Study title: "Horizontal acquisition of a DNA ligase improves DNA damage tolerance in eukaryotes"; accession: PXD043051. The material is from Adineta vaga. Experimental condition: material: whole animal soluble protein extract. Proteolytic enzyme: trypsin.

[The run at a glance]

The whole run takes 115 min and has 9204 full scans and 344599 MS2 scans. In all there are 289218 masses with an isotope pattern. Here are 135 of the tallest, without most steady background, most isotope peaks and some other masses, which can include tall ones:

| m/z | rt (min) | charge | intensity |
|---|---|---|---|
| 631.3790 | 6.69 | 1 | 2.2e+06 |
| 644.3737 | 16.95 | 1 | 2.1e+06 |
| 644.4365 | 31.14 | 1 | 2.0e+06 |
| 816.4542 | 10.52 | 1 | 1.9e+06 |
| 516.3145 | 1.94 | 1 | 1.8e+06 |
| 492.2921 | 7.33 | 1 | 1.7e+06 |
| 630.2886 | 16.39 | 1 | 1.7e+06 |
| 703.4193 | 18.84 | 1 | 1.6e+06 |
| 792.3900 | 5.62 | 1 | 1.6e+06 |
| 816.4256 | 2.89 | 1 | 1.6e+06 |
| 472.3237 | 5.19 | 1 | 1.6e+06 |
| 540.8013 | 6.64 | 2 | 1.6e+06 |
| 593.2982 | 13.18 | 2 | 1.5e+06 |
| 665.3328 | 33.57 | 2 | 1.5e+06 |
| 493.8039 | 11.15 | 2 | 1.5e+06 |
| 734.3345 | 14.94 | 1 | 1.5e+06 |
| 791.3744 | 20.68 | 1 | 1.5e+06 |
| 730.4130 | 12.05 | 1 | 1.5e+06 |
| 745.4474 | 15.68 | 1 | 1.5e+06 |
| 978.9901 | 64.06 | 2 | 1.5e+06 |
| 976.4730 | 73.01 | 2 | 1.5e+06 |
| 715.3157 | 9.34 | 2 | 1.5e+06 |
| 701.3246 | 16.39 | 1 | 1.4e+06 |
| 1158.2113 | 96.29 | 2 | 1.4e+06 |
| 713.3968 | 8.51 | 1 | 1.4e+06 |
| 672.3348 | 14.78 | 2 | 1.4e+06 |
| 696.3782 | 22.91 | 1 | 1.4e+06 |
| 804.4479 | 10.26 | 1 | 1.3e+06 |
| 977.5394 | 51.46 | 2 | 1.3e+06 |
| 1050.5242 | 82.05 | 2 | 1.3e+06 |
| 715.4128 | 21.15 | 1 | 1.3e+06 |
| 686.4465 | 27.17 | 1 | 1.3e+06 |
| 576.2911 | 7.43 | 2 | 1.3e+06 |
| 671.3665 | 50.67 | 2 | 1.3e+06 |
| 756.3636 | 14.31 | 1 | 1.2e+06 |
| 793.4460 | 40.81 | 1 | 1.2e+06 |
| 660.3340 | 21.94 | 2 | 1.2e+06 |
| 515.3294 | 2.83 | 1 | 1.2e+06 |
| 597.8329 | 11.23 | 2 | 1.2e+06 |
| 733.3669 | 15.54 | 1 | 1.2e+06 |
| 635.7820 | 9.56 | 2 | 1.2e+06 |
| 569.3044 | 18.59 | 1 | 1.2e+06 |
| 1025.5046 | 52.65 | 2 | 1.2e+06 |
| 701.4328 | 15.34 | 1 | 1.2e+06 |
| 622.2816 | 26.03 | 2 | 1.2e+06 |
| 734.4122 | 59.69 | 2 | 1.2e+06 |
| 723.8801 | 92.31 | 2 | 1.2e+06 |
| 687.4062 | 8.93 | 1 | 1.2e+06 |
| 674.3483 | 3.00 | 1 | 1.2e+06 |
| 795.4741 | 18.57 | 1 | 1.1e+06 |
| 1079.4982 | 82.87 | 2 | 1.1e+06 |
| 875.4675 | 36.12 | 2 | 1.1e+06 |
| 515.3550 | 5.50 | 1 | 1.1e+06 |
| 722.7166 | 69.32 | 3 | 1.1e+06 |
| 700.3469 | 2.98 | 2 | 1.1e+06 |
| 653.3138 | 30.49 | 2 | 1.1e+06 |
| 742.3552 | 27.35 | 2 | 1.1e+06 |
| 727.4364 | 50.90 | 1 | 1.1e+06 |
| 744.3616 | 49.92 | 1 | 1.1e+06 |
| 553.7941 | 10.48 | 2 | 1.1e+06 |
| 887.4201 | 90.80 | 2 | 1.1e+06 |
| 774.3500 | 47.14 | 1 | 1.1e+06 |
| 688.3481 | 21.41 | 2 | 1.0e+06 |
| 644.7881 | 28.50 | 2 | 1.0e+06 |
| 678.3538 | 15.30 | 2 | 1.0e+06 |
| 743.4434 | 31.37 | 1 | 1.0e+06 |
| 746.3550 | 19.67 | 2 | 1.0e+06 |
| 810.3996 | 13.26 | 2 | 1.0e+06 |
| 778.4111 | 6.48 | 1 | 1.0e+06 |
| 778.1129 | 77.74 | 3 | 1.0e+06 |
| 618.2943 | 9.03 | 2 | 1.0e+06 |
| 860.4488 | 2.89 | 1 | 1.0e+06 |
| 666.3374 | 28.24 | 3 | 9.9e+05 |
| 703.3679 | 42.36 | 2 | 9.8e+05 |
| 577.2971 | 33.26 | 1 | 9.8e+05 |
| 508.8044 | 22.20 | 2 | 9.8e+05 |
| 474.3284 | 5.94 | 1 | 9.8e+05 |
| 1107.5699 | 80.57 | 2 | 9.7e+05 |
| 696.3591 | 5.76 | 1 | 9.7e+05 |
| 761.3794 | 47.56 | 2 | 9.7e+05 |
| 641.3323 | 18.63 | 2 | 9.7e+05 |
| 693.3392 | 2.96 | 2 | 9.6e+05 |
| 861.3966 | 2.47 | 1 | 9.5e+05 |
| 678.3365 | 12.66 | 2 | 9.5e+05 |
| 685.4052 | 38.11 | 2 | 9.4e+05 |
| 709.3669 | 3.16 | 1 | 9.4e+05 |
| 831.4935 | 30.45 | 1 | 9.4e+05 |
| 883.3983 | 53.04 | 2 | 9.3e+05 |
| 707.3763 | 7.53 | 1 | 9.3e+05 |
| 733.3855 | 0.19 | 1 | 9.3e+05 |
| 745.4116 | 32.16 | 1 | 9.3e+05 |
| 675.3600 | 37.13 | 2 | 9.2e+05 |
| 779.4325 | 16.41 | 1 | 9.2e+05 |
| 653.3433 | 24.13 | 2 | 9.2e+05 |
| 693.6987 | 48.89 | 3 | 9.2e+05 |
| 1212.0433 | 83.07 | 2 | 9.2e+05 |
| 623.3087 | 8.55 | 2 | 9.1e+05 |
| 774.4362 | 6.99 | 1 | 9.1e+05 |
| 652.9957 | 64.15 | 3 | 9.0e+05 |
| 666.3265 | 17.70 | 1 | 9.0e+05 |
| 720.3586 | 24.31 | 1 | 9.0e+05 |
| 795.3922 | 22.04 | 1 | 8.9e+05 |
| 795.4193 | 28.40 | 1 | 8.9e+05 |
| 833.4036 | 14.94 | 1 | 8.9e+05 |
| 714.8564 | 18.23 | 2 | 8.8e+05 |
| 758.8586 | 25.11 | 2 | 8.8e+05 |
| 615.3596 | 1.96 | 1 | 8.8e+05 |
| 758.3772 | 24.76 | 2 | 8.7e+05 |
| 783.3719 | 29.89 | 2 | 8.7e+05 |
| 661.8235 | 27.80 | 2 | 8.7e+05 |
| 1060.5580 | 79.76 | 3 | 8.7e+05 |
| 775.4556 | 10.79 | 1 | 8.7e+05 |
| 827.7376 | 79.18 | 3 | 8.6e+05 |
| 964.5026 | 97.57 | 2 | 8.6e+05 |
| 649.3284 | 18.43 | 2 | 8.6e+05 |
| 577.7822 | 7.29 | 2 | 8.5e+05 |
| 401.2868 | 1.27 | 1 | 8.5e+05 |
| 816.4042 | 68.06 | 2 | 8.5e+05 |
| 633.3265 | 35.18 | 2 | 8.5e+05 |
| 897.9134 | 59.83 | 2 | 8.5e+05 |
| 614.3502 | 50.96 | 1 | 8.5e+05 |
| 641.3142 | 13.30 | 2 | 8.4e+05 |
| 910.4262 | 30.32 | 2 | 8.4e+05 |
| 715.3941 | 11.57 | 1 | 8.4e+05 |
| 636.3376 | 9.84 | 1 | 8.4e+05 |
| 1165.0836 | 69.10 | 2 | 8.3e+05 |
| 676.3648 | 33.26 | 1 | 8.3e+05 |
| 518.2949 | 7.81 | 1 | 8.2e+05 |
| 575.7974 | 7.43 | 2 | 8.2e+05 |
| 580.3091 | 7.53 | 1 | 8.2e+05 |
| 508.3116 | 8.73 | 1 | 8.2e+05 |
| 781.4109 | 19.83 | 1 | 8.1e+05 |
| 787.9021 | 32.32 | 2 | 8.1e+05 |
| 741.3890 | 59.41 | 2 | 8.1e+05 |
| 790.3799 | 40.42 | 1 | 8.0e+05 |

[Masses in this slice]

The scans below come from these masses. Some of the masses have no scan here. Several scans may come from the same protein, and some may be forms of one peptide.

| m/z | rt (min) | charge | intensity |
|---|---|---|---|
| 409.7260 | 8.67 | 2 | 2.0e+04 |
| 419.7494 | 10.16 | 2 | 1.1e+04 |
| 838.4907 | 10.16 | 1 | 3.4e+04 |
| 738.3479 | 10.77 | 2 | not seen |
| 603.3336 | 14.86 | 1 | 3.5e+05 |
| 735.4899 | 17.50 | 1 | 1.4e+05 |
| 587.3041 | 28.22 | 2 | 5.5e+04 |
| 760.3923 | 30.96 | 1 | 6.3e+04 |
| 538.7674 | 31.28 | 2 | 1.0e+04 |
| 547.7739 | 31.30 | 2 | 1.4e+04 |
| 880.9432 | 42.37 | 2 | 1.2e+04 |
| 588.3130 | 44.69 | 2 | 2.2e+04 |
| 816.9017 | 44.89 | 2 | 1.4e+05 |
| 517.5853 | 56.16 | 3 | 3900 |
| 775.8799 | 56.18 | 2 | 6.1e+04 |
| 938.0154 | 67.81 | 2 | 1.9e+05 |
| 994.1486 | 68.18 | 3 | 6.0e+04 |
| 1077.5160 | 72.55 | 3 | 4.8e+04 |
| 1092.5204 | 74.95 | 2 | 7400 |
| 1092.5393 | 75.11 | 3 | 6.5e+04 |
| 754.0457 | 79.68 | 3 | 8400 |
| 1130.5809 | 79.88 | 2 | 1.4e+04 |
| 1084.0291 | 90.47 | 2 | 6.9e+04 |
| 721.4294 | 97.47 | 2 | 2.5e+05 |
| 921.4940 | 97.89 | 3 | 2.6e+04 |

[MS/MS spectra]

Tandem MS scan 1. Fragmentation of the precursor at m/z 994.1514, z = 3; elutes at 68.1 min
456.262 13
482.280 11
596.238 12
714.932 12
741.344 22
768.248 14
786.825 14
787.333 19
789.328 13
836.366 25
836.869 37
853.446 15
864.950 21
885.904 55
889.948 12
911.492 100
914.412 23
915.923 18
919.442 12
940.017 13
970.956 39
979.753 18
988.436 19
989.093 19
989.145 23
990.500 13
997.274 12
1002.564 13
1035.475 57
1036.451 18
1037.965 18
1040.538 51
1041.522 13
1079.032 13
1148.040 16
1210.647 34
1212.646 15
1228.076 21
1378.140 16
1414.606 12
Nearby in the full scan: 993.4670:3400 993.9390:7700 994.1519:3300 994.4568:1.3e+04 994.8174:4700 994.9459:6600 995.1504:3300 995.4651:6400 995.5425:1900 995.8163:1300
First choice: ILSDVC[Carbamidomethyl]HSFTDHC[Carbamidomethyl]VVGIEPNTPILTK[Formyl] [30%]
Fragment matches:
456.262  y8^2
786.825  b13^2
787.333  b13^2 13C
836.366  b14^2
836.869  b14^2 13C
853.446  y15^2
885.904  b15^2
914.412  b16^2
970.956  b17^2
1035.475  b18^2
1210.647  y11

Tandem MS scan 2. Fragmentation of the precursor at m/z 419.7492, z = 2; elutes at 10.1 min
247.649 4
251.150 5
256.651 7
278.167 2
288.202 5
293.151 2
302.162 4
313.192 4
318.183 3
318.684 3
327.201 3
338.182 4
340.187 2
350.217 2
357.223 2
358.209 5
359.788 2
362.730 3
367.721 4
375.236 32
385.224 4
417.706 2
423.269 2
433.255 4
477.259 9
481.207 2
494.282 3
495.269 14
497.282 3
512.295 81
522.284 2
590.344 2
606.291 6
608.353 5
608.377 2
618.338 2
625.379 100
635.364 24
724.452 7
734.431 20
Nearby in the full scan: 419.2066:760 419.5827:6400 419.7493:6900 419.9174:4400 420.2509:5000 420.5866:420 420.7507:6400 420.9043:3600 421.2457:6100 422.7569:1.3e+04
First choice: NVLHSIR [95%]
Fragment matches:
247.649  y4-18^2
251.150  int. LH
256.651  y4^2
288.202  y2
313.192  y5^2
327.201  b3
338.182  int. LHS
350.217  int. VLH
357.223  y3-18
358.209  y3-17
362.730  y6^2
375.236  y3
494.282  y4-18
495.269  y4-17
512.295  y4
608.353  y5-17
625.379  y5
724.452  y6

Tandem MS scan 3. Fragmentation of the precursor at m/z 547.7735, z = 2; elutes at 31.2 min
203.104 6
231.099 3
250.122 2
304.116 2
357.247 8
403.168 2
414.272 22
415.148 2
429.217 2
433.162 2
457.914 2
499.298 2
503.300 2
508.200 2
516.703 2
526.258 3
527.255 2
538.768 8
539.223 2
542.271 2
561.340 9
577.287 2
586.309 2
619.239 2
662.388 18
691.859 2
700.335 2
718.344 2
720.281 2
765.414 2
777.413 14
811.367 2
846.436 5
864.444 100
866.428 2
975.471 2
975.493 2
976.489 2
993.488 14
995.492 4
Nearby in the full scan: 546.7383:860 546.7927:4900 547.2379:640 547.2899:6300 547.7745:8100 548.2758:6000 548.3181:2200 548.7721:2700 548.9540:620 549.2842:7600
First choice: TESDTFGPIK [99%]
Fragment matches:
203.104  a2
231.099  b2
304.116  int. SDT
357.247  y3
414.272  y4
415.148  b4-18
433.162  b4
538.768  precursor-18^2
561.340  y5
662.388  y6
720.281  b7-18
777.413  y7
846.436  y8-18
864.444  y8
975.471  y9-18
993.488  y9

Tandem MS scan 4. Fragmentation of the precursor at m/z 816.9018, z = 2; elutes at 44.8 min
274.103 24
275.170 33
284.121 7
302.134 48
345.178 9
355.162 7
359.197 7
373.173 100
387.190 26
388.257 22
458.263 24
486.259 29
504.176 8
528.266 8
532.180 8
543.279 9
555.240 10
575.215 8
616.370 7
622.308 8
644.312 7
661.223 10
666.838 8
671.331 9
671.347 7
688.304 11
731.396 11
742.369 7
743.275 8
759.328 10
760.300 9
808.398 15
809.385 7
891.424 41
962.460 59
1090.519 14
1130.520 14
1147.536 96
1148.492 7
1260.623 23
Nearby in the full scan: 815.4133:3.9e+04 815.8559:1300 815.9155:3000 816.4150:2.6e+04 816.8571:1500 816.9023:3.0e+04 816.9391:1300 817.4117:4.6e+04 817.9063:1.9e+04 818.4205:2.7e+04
First choice: VSDAIGQAC[Carbamidomethyl]DEVIAGK [99%]
Fragment matches:
274.103  int. SDA
275.170  y3
284.121  b3-18
302.134  b3
345.178  a4
355.162  b4-18
373.173  b4
387.190  int. SDAI
388.257  y4
458.263  a5
486.259  b5
504.176  int. C[Carbamidomethyl]DEV
543.279  b6
616.370  y6
622.308  y12-17^2
671.331  b7
731.396  y7
742.369  b8
808.398  precursor-17^2
891.424  y8
962.460  y9
1090.519  y10
1130.520  y11-17
1147.536  y11
1260.623  y12

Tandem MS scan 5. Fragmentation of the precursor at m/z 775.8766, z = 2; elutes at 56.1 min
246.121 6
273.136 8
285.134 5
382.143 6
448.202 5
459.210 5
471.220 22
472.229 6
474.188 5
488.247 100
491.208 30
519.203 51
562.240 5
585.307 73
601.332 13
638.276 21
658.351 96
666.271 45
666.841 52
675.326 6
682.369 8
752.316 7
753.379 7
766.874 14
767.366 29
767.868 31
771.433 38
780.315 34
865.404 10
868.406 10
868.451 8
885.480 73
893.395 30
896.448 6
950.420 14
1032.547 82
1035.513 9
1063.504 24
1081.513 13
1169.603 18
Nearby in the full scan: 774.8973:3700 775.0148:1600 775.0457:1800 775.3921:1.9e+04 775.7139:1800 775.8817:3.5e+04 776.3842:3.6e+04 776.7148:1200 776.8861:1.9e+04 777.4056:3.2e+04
First choice: SMYHFNIGIPTDR [50%]; alternatively SMYHFNIGLPTDR [50%]
Fragment matches, taking the likeliest candidate:
285.134  int. HF
382.143  b3
448.202  int. YHF
471.220  y4-17
488.247  y4
491.208  a4
519.203  b4
562.240  int. YHFN
585.307  y10^2
601.332  y5
638.276  a5
658.351  y6
666.271  b5
666.841  y11^2
752.316  a6
766.874  precursor-18^2
767.366  precursor-17^2
767.868  precursor-17^2 13C
771.433  y7
780.315  b6
865.404  a7
868.451  y8-17
885.480  y8
893.395  b7
950.420  b8
1032.547  y9
1035.513  a9
1063.504  b9
1169.603  y10

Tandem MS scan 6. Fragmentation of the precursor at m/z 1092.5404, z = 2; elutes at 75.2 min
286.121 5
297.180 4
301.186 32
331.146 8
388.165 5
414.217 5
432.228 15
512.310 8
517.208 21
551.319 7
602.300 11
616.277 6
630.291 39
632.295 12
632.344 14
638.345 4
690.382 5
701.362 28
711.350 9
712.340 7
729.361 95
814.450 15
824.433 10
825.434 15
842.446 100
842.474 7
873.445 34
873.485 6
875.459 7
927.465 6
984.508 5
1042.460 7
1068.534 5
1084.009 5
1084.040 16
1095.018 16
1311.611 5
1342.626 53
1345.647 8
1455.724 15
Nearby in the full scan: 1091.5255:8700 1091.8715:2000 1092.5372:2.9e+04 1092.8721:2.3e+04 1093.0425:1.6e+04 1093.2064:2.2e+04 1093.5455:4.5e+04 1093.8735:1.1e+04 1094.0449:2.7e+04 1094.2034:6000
First choice: C[Carbamidomethyl]GIGELVLPENEPGSSIMPGK [99%]
Fragment matches:
286.121  int. MPG
301.186  y3
331.146  b3
388.165  b4
414.217  y4-18
432.228  y4
517.208  b5
602.300  a6
630.291  b6
632.344  y6
701.362  y7-18
711.350  b7-18
729.361  b7
814.450  a8
824.433  b8-18
825.434  y16-18^2
842.446  b8
873.445  y9
927.465  y18^2
1068.534  b10
1084.009  precursor-17^2
1311.611  b12
1342.626  y13
1455.724  y14

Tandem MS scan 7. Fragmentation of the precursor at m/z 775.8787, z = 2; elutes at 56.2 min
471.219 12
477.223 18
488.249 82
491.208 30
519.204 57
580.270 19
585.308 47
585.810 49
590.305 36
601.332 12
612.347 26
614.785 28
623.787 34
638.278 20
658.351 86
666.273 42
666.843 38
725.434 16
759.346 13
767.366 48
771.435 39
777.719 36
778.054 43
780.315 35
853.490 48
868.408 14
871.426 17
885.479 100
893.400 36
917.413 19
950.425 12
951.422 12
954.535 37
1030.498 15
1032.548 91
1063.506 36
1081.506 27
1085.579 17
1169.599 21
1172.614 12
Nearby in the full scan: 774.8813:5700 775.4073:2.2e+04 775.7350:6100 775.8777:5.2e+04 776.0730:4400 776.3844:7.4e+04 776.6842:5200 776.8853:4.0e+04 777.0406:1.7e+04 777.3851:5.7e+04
First choice: SMYHFNIGIPTDR [50%]; alternatively SMYHFNIGLPTDR [50%]
Fragment matches, taking the likeliest candidate:
471.219  y4-17
488.249  y4
491.208  a4
519.204  b4
585.308  y10^2
585.810  y10^2 13C
601.332  y5
638.278  a5
658.351  y6
666.273  b5
666.843  y11^2
767.366  precursor-17^2
771.435  y7
780.315  b6
885.479  y8
893.400  b7
950.425  b8
951.422  b8 13C
1032.548  y9
1063.506  b9
1169.599  y10

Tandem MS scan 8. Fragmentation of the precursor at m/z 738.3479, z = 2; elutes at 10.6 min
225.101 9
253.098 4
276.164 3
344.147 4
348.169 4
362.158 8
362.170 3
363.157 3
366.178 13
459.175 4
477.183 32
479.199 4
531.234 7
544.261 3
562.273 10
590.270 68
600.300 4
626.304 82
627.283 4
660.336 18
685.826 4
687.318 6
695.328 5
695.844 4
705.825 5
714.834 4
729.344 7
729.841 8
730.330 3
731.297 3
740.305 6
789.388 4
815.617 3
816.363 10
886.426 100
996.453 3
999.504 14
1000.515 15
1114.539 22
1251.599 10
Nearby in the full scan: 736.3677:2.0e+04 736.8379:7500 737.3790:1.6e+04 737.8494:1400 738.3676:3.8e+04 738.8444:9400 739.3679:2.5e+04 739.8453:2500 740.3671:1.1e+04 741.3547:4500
First choice: SHHDIPEPTGETR [99%]
Fragment matches:
225.101  b2
276.164  y2
344.147  b3-18
362.158  b3
366.178  int. HDI
459.175  b4-18
477.183  b4
562.273  a5
590.270  b5
626.304  y11^2
660.336  y6
685.826  y12-18^2
687.318  b6
729.344  precursor-18^2
729.841  precursor-17^2
789.388  y7
816.363  b7
886.426  y8
996.453  b9-18
999.504  y9
1000.515  y9 13C
1114.539  y10
1251.599  y11

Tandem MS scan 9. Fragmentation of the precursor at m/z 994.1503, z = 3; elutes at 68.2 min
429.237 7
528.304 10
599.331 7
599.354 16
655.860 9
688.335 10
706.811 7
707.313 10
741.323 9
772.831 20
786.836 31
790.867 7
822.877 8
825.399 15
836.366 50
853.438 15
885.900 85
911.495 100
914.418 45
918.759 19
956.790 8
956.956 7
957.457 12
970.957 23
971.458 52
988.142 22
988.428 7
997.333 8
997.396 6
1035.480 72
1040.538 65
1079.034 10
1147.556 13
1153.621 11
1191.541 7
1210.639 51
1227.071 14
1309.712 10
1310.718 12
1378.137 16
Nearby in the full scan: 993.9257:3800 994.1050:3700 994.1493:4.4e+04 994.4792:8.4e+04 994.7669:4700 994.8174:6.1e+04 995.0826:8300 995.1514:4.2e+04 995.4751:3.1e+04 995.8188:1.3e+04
First choice: ILSDVC[Carbamidomethyl]HSFTDHC[Carbamidomethyl]VVGIEPNTPILT[Formyl]K [45%]; alternatively ILSDVC[Carbamidomethyl]HSFTDHC[Carbamidomethyl]VVGIEPNT[Formyl]PILTK [25%]; alternatively ILSDVC[Carbamidomethyl]HSFTDHC[Carbamidomethyl]VVGIEPNTPILTK[Formyl] [20%]
Fragment matches, taking the likeliest candidate:
429.237  b4
528.304  b5
688.335  b6
706.811  b12^2
707.313  b12^2 13C
786.836  b13^2
825.399  b7
836.366  b14^2
853.438  y15^2
885.900  b15^2
914.418  b16^2
970.957  b17^2
971.458  b17^2 13C
988.142  precursor-18^3
1035.480  b18^2
1191.541  b21^2
1227.071  y21^2
1309.712  y12
1310.718  y12 13C

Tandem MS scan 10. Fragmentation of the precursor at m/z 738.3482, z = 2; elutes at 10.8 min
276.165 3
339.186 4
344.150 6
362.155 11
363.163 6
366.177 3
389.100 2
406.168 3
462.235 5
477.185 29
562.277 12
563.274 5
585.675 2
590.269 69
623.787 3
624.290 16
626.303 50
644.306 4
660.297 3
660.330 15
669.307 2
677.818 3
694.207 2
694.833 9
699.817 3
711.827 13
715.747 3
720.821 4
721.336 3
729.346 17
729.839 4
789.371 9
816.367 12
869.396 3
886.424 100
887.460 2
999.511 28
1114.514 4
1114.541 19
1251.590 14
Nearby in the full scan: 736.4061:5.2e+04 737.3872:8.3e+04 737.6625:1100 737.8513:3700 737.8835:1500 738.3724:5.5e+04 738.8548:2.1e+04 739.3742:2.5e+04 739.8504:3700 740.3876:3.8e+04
The same precursor as scan 8 and at about the same time. The peaks in common include scan 8's y2, y6, y7, y8, y9, y10, y11 and y11^2.
First choice: SHHDIPEPTGETR [99%]
Fragment matches:
276.165  y2
344.150  b3-18
362.155  b3
366.177  int. HDI
462.235  y4
477.185  b4
562.277  a5
563.274  y5
590.269  b5
626.303  y11^2
660.330  y6
669.307  b6-18
694.833  y12^2
729.346  precursor-18^2
729.839  precursor-17^2
789.371  y7
816.367  b7
869.396  y8-17
886.424  y8
999.511  y9
1114.541  y10
1251.590  y11

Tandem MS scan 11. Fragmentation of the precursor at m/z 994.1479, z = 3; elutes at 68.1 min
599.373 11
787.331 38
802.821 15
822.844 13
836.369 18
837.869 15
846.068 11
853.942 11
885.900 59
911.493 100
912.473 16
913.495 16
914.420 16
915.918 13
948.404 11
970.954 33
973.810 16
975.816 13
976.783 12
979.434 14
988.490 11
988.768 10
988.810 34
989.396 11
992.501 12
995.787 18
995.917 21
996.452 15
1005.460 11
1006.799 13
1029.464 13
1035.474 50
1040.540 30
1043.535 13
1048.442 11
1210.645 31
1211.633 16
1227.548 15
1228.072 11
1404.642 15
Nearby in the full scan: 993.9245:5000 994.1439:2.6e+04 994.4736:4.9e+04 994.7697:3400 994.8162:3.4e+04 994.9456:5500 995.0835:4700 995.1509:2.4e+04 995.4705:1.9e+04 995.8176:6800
First choice: ILSDVC[Carbamidomethyl]HSFTDHC[Carbamidomethyl]VVGIEPNTPILTK[Formyl] [35%]
Fragment matches:
599.373  y5
836.369  b14^2
885.900  b15^2
914.420  b16^2
970.954  b17^2
988.490  precursor-17^3
1035.474  b18^2
1210.645  y11

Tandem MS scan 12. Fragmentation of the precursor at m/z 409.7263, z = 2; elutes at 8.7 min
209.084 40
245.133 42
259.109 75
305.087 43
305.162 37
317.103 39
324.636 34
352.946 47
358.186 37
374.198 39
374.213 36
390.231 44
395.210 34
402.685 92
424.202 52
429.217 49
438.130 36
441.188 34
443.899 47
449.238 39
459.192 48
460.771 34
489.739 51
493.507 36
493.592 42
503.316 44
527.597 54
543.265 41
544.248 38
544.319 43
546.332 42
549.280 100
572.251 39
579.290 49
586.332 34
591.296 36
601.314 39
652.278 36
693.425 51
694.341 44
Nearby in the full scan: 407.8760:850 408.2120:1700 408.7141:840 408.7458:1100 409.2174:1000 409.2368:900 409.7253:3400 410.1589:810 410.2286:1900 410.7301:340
First choice: no reliable match

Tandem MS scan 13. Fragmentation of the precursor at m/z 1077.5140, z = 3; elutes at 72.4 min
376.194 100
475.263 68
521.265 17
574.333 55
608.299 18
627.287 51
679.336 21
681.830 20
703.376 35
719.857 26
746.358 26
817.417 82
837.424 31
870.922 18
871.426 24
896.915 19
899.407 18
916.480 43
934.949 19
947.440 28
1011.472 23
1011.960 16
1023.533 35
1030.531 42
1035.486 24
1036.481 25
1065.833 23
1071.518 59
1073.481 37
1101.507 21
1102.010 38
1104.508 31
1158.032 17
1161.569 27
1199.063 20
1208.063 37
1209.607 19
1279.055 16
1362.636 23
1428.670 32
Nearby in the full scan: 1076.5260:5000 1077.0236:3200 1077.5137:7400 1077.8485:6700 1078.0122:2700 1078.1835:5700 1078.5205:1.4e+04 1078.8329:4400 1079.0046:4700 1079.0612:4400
First choice: LNDHFPLSVWQTGSGTQSNMNVNEVVSNR [99%]
Fragment matches:
376.194  y3
475.263  y4
574.333  y5
627.287  b5
681.830  y12^2
703.376  y6
719.857  b12^2
817.417  y7
837.424  b7
870.922  b16^2
871.426  b16^2 13C
896.915  y17^2
916.480  y8
934.949  b17^2
947.440  y18^2
1011.472  y19^2
1023.533  b9
1030.531  y9
1035.486  b19^2
1071.518  precursor-18^3
1104.508  y20^2
1158.032  b21^2
1161.569  y10
1199.063  b22-17^2
1209.607  b10
1362.636  y12

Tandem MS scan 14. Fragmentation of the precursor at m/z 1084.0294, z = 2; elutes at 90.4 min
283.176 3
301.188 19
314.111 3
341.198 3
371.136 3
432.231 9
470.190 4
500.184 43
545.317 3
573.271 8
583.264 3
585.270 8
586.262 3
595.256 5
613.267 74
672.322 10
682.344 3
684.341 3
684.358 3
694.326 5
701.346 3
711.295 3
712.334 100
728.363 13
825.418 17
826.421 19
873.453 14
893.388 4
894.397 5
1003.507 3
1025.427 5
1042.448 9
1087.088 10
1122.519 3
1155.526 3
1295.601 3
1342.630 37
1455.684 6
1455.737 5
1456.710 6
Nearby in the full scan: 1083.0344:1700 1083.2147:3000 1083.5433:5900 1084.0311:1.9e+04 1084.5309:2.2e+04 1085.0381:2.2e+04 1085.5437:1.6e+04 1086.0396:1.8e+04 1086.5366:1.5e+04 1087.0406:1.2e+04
Relative to scan 6, this peptide measures about 17.02 Da lighter. The peaks in common include that scan's y3, y4, y9, y13 and y14. Shifted by that mass: that scan's b4 to 371.136, b5 to 500.184, b6 to 613.267, b7 to 712.334, b8 to 825.418.
First choice: C[Pyro-carbamidomethyl]GIGELVLPENEPGSSIMPGK [70%]
Fragment matches:
283.176  y3-18
301.188  y3
314.111  b3
371.136  b4
432.231  y4
470.190  int. PENE
500.184  b5
545.317  y5
573.271  int. PGSSIM
585.270  a6
595.256  b6-18
613.267  b6
684.341  a7
694.326  b7-18
712.334  b7
728.363  y14^2
825.418  b8
873.453  y9
1003.507  y20-18^2
1342.630  y13
1455.737  y14

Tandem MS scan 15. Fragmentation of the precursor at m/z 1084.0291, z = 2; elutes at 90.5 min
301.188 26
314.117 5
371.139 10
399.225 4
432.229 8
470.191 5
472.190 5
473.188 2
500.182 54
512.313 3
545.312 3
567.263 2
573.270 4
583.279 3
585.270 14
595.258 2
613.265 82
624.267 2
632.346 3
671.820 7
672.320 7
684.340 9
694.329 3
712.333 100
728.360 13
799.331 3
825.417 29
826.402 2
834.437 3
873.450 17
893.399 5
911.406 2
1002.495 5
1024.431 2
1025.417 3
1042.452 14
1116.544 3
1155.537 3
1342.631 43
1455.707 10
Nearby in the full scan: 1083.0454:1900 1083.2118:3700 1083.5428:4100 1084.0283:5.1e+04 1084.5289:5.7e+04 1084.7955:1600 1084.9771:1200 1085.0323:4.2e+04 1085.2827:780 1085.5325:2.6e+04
Compared with scan 6, this peptide measures about 17.02 Da lighter. The peaks in common include that scan's y3, y4, y6, y9, y13 and y14. Shifted by that mass: that scan's b3 to 314.117, b4 to 371.139, b5 to 500.182, b6 to 613.265, b7 to 712.333.
First choice: C[Pyro-carbamidomethyl]GIGELVLPENEPGSSIMPGK [70%]
Fragment matches:
301.188  y3
314.117  b3
371.139  b4
399.225  int. GELV
432.229  y4
470.191  int. PENE
500.182  b5
545.312  y5
573.270  int. PGSSIM
585.270  a6
595.258  b6-18
613.265  b6
624.267  int. PENEPG
632.346  y6
671.820  y13^2
672.320  y13^2 13C
684.340  a7
694.329  b7-18
712.333  b7
728.360  y14^2
825.417  b8
834.437  y16^2
873.450  y9
1002.495  y10
1116.544  y11
1342.631  y13
1455.707  y14

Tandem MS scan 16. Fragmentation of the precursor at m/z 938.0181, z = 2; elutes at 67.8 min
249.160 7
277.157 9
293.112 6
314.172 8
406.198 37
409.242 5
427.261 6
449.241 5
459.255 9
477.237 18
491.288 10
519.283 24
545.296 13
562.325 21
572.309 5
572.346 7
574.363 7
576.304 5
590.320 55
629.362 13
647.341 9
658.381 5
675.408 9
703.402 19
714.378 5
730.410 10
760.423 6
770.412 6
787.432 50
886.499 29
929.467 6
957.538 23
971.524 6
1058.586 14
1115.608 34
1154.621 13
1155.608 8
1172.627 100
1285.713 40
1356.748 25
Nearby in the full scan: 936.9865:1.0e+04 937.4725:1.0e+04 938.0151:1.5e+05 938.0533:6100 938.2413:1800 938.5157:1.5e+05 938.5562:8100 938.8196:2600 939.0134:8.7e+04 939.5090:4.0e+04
First choice: LYELAIGGTAVGTGINTPK [99%]
Fragment matches:
249.160  a2
277.157  b2
293.112  int. YE
314.172  int. ELA
406.198  b3
459.255  y4
477.237  int. YELA
491.288  a4
519.283  b4
562.325  a5
572.309  b5-18
572.346  y5
590.320  b5
629.362  y6
675.408  a6
703.402  b6
730.410  y7
760.423  b7
770.412  y8-17
787.432  y8
886.499  y9
957.538  y10
971.524  b10-18
1058.586  y11
1115.608  y12
1154.621  y13-18
1155.608  y13-17
1172.627  y13
1285.713  y14
1356.748  y15

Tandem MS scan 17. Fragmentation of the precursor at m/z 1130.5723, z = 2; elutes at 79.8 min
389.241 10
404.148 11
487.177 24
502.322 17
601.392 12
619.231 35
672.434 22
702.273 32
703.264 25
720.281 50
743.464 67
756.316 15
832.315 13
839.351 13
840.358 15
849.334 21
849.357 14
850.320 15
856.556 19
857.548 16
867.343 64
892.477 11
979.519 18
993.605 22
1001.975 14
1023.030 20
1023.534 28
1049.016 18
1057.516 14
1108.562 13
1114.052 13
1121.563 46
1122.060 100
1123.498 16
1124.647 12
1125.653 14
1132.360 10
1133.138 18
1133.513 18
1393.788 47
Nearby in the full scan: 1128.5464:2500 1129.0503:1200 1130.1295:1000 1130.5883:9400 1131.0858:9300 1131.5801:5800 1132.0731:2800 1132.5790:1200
First choice: SQSSNDTFPTAMHIAAVLELK [99%]
Fragment matches:
389.241  y3
487.177  b5-17
502.322  y4
601.392  y5
619.231  b6
672.434  y6
702.273  b7-18
703.264  b7-17
720.281  b7
743.464  y7
839.351  a8
849.334  b8-18
850.320  b8-17
856.556  y8
867.343  b8
979.519  y18^2
993.605  y9
1023.030  y19^2
1023.534  y19^2 13C
1049.016  b20-17^2
1057.516  b20^2
1121.563  precursor-18^2
1122.060  precursor-17^2
1124.647  y10
1125.653  y10 13C
1393.788  y13

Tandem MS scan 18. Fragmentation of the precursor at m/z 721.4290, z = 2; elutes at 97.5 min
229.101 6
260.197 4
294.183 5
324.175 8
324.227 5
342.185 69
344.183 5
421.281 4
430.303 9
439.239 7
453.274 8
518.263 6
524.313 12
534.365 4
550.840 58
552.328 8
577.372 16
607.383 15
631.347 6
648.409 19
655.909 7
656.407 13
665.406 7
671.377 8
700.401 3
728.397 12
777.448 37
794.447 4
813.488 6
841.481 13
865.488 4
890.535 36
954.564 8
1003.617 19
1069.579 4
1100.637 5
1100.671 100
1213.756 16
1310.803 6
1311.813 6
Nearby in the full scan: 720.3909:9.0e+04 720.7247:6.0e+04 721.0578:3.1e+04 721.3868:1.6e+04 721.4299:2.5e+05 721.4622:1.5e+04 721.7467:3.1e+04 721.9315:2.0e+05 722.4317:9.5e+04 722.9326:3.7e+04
First choice: MPLPLIEAFGLLK [99%]
Fragment matches:
229.101  b2
260.197  y2
324.175  b3-18
324.227  int. LPL
342.185  b3
421.281  int. PLPL
430.303  y4
439.239  b4
453.274  int. PLIE
534.365  int. PLPLI
550.840  y10^2
552.328  b5
577.372  y5
607.383  y11^2
648.409  y6
655.909  y12^2
665.406  b6
671.377  int. PLIEAF
777.448  y7
794.447  b7
865.488  b8
890.535  y8
1003.617  y9
1069.579  b10
1100.671  y10
1213.756  y11
1310.803  y12
1311.813  y12 13C

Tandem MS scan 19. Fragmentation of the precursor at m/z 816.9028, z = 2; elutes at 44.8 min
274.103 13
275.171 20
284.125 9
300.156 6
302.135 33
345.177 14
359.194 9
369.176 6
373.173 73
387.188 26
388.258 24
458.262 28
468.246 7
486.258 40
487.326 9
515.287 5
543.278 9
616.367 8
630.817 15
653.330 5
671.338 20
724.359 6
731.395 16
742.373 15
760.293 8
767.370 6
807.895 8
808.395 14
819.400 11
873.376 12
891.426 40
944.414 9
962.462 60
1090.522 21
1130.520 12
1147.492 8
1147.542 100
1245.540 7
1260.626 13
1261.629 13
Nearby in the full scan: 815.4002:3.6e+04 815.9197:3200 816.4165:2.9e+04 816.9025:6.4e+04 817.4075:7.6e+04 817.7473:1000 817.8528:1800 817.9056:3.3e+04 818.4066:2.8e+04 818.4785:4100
The same precursor as scan 4 and at about the same time. The peaks in common include that scan's y4, y6, y7, y8, y9, y10, y11 and y12.
First choice: VSDAIGQAC[Carbamidomethyl]DEVIAGK [99%]
Fragment matches:
274.103  int. SDA
275.171  y3
284.125  b3-18
300.156  int. DAI
302.135  b3
345.177  a4
373.173  b4
387.188  int. SDAI
388.258  y4
458.262  a5
468.246  b5-18
486.258  b5
487.326  y5
515.287  a6
543.278  b6
616.367  y6
630.817  y12^2
653.330  b7-18
671.338  b7
724.359  b8-18
731.395  y7
742.373  b8
767.370  y15^2
807.895  precursor-18^2
808.395  precursor-18^2 13C
891.426  y8
962.462  y9
1090.522  y10
1130.520  y11-17
1147.542  y11
1245.540  b12
1260.626  y12
1261.629  y12 13C

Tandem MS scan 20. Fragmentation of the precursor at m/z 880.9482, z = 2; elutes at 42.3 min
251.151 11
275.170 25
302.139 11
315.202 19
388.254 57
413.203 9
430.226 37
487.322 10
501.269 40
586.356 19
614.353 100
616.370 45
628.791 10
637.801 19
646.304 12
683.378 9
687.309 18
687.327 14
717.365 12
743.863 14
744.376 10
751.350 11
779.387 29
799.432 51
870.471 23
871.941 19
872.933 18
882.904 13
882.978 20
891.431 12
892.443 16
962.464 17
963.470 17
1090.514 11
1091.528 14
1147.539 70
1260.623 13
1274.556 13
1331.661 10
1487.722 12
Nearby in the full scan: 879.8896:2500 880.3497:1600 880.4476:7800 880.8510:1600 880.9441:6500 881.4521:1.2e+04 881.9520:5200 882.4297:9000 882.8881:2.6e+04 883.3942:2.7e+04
Relative to scan 19, this peptide measures about 128.09 Da heavier. The peaks in common include scan 19's y4, y5, y6, y8, y9, y10, y11 and y12. Shifted by that mass: that scan's b3 to 430.226 (b4 here), b4 to 501.269 (b5 here), b5 to 614.353 (b6 here), b7 to 799.432 (b8 here), b8 to 870.471 (b9 here).
First choice: KVSDAIGQAC[Carbamidomethyl]DEVIAGK [99%]
Fragment matches:
275.170  y3
315.202  b3
388.254  y4
413.203  b4-17
430.226  b4
487.322  y5
501.269  b5
586.356  a6
614.353  b6
616.370  y6
628.791  b12-18^2
687.327  b13^2
743.863  b14^2
779.387  b15^2
799.432  b8
870.471  b9
871.941  precursor-18^2
891.431  y8
962.464  y9
963.470  y9 13C
1090.514  y10
1147.539  y11
1260.623  y12
1274.556  b12
1331.661  y13

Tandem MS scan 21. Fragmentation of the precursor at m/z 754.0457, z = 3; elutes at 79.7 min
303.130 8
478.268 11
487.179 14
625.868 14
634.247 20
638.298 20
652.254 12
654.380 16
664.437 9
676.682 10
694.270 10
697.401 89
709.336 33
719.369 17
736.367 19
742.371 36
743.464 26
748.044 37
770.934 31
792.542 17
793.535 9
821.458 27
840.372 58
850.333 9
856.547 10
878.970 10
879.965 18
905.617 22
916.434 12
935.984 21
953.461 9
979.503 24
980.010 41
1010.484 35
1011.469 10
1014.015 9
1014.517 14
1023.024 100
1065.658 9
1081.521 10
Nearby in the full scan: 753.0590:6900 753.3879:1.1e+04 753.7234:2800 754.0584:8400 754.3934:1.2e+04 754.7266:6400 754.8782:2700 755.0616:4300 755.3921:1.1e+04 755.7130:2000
Same neutral mass as scan 17, at another charge and at about the same time. The peaks in common include that scan's y7, y8, y18^2 and y19^2.
First choice: SQSSNDTFPTAMHIAAVLELK [90%]
Fragment matches:
303.130  b3
487.179  b5-17
694.270  b13-17^2
697.401  y13^2
743.464  y7
748.044  precursor-18^3
770.934  y14^2
821.458  y15^2
850.333  b8-17
856.547  y8
878.970  y16^2
935.984  y17^2
979.503  y18^2
980.010  y18^2 13C
1014.015  y19-18^2
1014.517  y19-17^2
1023.024  y19^2

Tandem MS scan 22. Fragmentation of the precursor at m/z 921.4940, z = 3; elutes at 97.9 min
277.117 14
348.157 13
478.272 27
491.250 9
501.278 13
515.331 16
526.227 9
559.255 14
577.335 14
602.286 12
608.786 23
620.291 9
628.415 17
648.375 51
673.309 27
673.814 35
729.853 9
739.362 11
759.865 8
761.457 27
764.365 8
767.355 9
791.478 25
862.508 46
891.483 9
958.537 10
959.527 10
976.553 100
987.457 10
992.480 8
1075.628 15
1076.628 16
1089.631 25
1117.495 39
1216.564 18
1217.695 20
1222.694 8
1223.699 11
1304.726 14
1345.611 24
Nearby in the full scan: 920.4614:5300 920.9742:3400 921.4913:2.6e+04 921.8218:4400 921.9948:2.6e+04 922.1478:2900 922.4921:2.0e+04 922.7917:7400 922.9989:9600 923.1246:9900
First choice: FEALATHDTMVELSGALNTLAVSLMK [90%]
Fragment matches:
277.117  b2
348.157  b3
478.272  y4
559.255  b10^2
577.335  y5
608.786  b11^2
648.375  y6
673.309  b12^2
673.814  b12^2 13C
729.853  b13^2
761.457  y7
764.365  b14-18^2
862.508  y8
958.537  y9-18
959.527  y9-17
976.553  y9
992.480  b19-18^2
1089.631  y10
1117.495  b10
1216.564  b11
1217.695  y12
1304.726  y13
1345.611  b12

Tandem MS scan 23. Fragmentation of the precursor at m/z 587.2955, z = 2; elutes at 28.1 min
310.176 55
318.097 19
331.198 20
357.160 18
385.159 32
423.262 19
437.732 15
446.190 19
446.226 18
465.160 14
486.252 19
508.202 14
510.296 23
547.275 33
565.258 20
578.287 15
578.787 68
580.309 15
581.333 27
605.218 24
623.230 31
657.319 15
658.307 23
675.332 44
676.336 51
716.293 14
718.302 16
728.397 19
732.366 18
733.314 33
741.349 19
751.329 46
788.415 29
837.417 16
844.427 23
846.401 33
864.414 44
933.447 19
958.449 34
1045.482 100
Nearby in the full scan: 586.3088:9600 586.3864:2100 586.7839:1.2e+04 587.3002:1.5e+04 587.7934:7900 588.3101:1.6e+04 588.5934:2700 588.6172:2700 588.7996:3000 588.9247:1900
First choice: KSDDFASIYK [99%]
Fragment matches:
310.176  y2
318.097  int. SDD
423.262  y3
446.190  b4
465.160  int. SDDF
510.296  y4
578.287  precursor-18^2
578.787  precursor-17^2
581.333  y5
728.397  y6
733.314  b7-18
751.329  b7
846.401  b8-18
864.414  b8
958.449  y8
1045.482  y9

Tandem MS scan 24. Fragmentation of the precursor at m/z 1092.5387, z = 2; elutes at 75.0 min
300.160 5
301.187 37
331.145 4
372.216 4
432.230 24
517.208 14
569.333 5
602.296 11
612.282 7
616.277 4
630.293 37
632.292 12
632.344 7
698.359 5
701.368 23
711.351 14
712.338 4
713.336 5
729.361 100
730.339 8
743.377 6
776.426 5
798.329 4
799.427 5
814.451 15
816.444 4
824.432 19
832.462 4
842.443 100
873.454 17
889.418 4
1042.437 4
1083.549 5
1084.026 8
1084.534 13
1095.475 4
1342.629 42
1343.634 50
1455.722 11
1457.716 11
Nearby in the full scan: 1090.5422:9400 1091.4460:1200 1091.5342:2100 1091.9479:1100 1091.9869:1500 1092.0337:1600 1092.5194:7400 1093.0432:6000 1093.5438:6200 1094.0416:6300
Same precursor as scan 6 and at about the same time. Shared peaks include that scan's b7, b8, y3, y4, y6, y9, y13 and y14.
First choice: C[Carbamidomethyl]GIGELVLPENEPGSSIMPGK [90%]
Fragment matches:
301.187  y3
331.145  b3
432.230  y4
517.208  b5
602.296  a6
612.282  b6-18
630.293  b6
632.344  y6
701.368  y7-18
711.351  b7-18
729.361  b7
814.451  a8
824.432  b8-18
842.443  b8
873.454  y9
1083.549  precursor-18^2
1084.026  precursor-17^2
1084.534  precursor-17^2 13C
1342.629  y13
1343.634  y13 13C
1455.722  y14

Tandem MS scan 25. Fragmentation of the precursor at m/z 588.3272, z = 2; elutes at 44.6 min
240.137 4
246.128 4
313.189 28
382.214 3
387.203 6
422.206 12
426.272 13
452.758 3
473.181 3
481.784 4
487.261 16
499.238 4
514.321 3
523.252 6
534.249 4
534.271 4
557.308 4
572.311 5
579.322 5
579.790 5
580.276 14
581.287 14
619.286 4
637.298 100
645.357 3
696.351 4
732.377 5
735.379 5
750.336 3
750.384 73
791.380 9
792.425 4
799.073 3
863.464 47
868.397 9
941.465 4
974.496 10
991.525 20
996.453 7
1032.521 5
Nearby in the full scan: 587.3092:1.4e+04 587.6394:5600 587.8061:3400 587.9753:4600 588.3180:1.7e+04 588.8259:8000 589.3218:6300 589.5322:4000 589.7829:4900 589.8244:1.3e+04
First choice: AIQILGGTMGSK [99%]
Fragment matches:
313.189  b3
422.206  y4
426.272  b4
487.261  y10-18^2
523.252  y5
579.322  precursor-18^2
580.276  y6
619.286  y7-18
637.298  y7
732.377  y8-18
750.384  y8
863.464  y9
974.496  y10-17
991.525  y10

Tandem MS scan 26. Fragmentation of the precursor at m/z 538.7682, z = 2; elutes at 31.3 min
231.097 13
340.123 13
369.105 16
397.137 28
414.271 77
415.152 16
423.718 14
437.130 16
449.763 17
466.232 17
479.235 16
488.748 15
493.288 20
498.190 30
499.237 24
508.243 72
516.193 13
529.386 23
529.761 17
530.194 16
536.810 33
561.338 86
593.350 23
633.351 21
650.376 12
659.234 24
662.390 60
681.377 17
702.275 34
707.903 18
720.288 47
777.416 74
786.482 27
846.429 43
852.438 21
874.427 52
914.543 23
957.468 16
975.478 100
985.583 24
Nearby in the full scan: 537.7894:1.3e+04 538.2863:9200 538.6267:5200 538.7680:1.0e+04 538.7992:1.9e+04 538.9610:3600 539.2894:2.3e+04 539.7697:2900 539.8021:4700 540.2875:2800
Against scan 3, the neutral mass is about 18.01 Da lighter. The peaks in common include scan 3's b2, y4, y5, y6 and y7. Shifted by that mass: scan 3's b4 to 415.152, y8 to 846.429, y9 to 975.478.
First choice: TES[Dehydrated]DTFGPIK [85%]
Fragment matches:
231.097  b2
397.137  b4-18
414.271  y4
415.152  b4
423.718  y8^2
479.235  y9-18^2
498.190  b5-18
516.193  b5
529.761  precursor-18^2
561.338  y5
662.390  y6
702.275  b7-18
720.288  b7
777.416  y7
846.429  y8
957.468  y9-18
975.478  y9

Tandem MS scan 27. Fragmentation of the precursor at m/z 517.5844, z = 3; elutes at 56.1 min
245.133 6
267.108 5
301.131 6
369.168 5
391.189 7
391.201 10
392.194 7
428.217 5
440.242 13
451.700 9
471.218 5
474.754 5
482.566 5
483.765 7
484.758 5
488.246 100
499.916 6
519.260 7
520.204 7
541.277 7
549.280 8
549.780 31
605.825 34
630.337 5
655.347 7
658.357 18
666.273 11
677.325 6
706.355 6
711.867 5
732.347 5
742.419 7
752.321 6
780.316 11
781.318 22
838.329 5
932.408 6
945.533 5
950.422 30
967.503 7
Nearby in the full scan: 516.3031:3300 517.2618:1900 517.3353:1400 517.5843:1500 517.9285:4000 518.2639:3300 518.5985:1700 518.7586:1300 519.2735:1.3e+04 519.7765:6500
First choice: SMYHFNIGIPTDR [50%]; alternatively SMYHFNIGLPTDR [50%]
Fragment matches, taking the likeliest candidate:
301.131  int. YH
391.189  y3
471.218  y4-17
488.246  y4
658.357  y6
666.273  b5
732.347  y12^2
752.321  a6
780.316  b6
932.408  b8-18
950.422  b8

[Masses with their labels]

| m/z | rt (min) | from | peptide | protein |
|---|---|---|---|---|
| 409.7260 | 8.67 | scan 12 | unlabelled | - |
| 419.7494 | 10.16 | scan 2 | NVLHSIR | fumarate hydratase (A0A813QR99) |
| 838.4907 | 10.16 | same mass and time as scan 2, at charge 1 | NVLHSIR | fumarate hydratase (A0A813QR99) |
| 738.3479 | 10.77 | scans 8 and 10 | SHHDIPEPTGETR | fumarate hydratase (A0A813QR99) |
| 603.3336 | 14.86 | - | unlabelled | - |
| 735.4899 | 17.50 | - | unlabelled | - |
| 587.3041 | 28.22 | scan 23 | KSDDFASIYK | a variant or close relative of fumarate hydratase (A0A813QR99) |
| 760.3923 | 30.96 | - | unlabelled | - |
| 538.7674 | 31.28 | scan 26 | TES[Dehydrated]DTFGPIK | fumarate hydratase (A0A813QR99) |
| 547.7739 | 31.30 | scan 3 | TESDTFGPIK | fumarate hydratase (A0A813QR99) |
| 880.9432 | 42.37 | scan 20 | KVSDAIGQAC[Carbamidomethyl]DEVIAGK | fumarate hydratase (A0A813QR99) |
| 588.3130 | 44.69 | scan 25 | AIQILGGTMGSK | fumarate hydratase (A0A813QR99) |
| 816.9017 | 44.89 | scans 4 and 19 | VSDAIGQAC[Carbamidomethyl]DEVIAGK | fumarate hydratase (A0A813QR99) |
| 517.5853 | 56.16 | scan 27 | SMYHFNIGIPTDR (I or L uncertain) | fumarate hydratase (A0A813QR99) |
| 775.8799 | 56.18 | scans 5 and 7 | SMYHFNIGIPTDR (I or L uncertain) | fumarate hydratase (A0A813QR99) |
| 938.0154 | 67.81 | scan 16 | LYELAIGGTAVGTGINTPK | fumarate hydratase (A0A813QR99) |
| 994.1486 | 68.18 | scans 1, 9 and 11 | ILSDVC[Carbamidomethyl]HSFTDHC[Carbamidomethyl]VVGIEPNTPILT[Formyl]K (site uncertain) | a variant or close relative of fumarate hydratase (A0A813QR99) |
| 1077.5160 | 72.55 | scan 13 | LNDHFPLSVWQTGSGTQSNMNVNEVVSNR | a variant or close relative of fumarate hydratase (A0A813QR99) |
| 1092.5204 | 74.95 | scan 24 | C[Carbamidomethyl]GIGELVLPENEPGSSIMPGK | fumarate hydratase (A0A813QR99) |
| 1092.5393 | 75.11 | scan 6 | C[Carbamidomethyl]GIGELVLPENEPGSSIMPGK | fumarate hydratase (A0A813QR99) |
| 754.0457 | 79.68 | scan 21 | SQSSNDTFPTAMHIAAVLELK | fumarate hydratase (A0A813QR99) |
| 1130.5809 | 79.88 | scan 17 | SQSSNDTFPTAMHIAAVLELK | fumarate hydratase (A0A813QR99) |
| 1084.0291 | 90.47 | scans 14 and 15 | C[Pyro-carbamidomethyl]GIGELVLPENEPGSSIMPGK (uncertain) | fumarate hydratase (A0A813QR99), if the peptide is right |
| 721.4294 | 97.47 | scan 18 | MPLPLIEAFGLLK | a variant or close relative of fumarate hydratase (A0A813QR99) |
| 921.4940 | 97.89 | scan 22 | FEALATHDTMVELSGALNTLAVSLMK | fumarate hydratase (A0A813QR99) |

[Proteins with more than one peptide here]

- Scans 2, 3, 4, 5, 6, 7, 8, 9, 10, 13, 16, 17, 18, 19, 20, 21, 22, 23, 24, 25, 26 and 27: 15 peptides of fumarate hydratase (IZO911_LOCUS5249, A0A813QR99, Adineta steineri) or of its close relatives. Scans 1, 11, 14 and 15 may belong here too.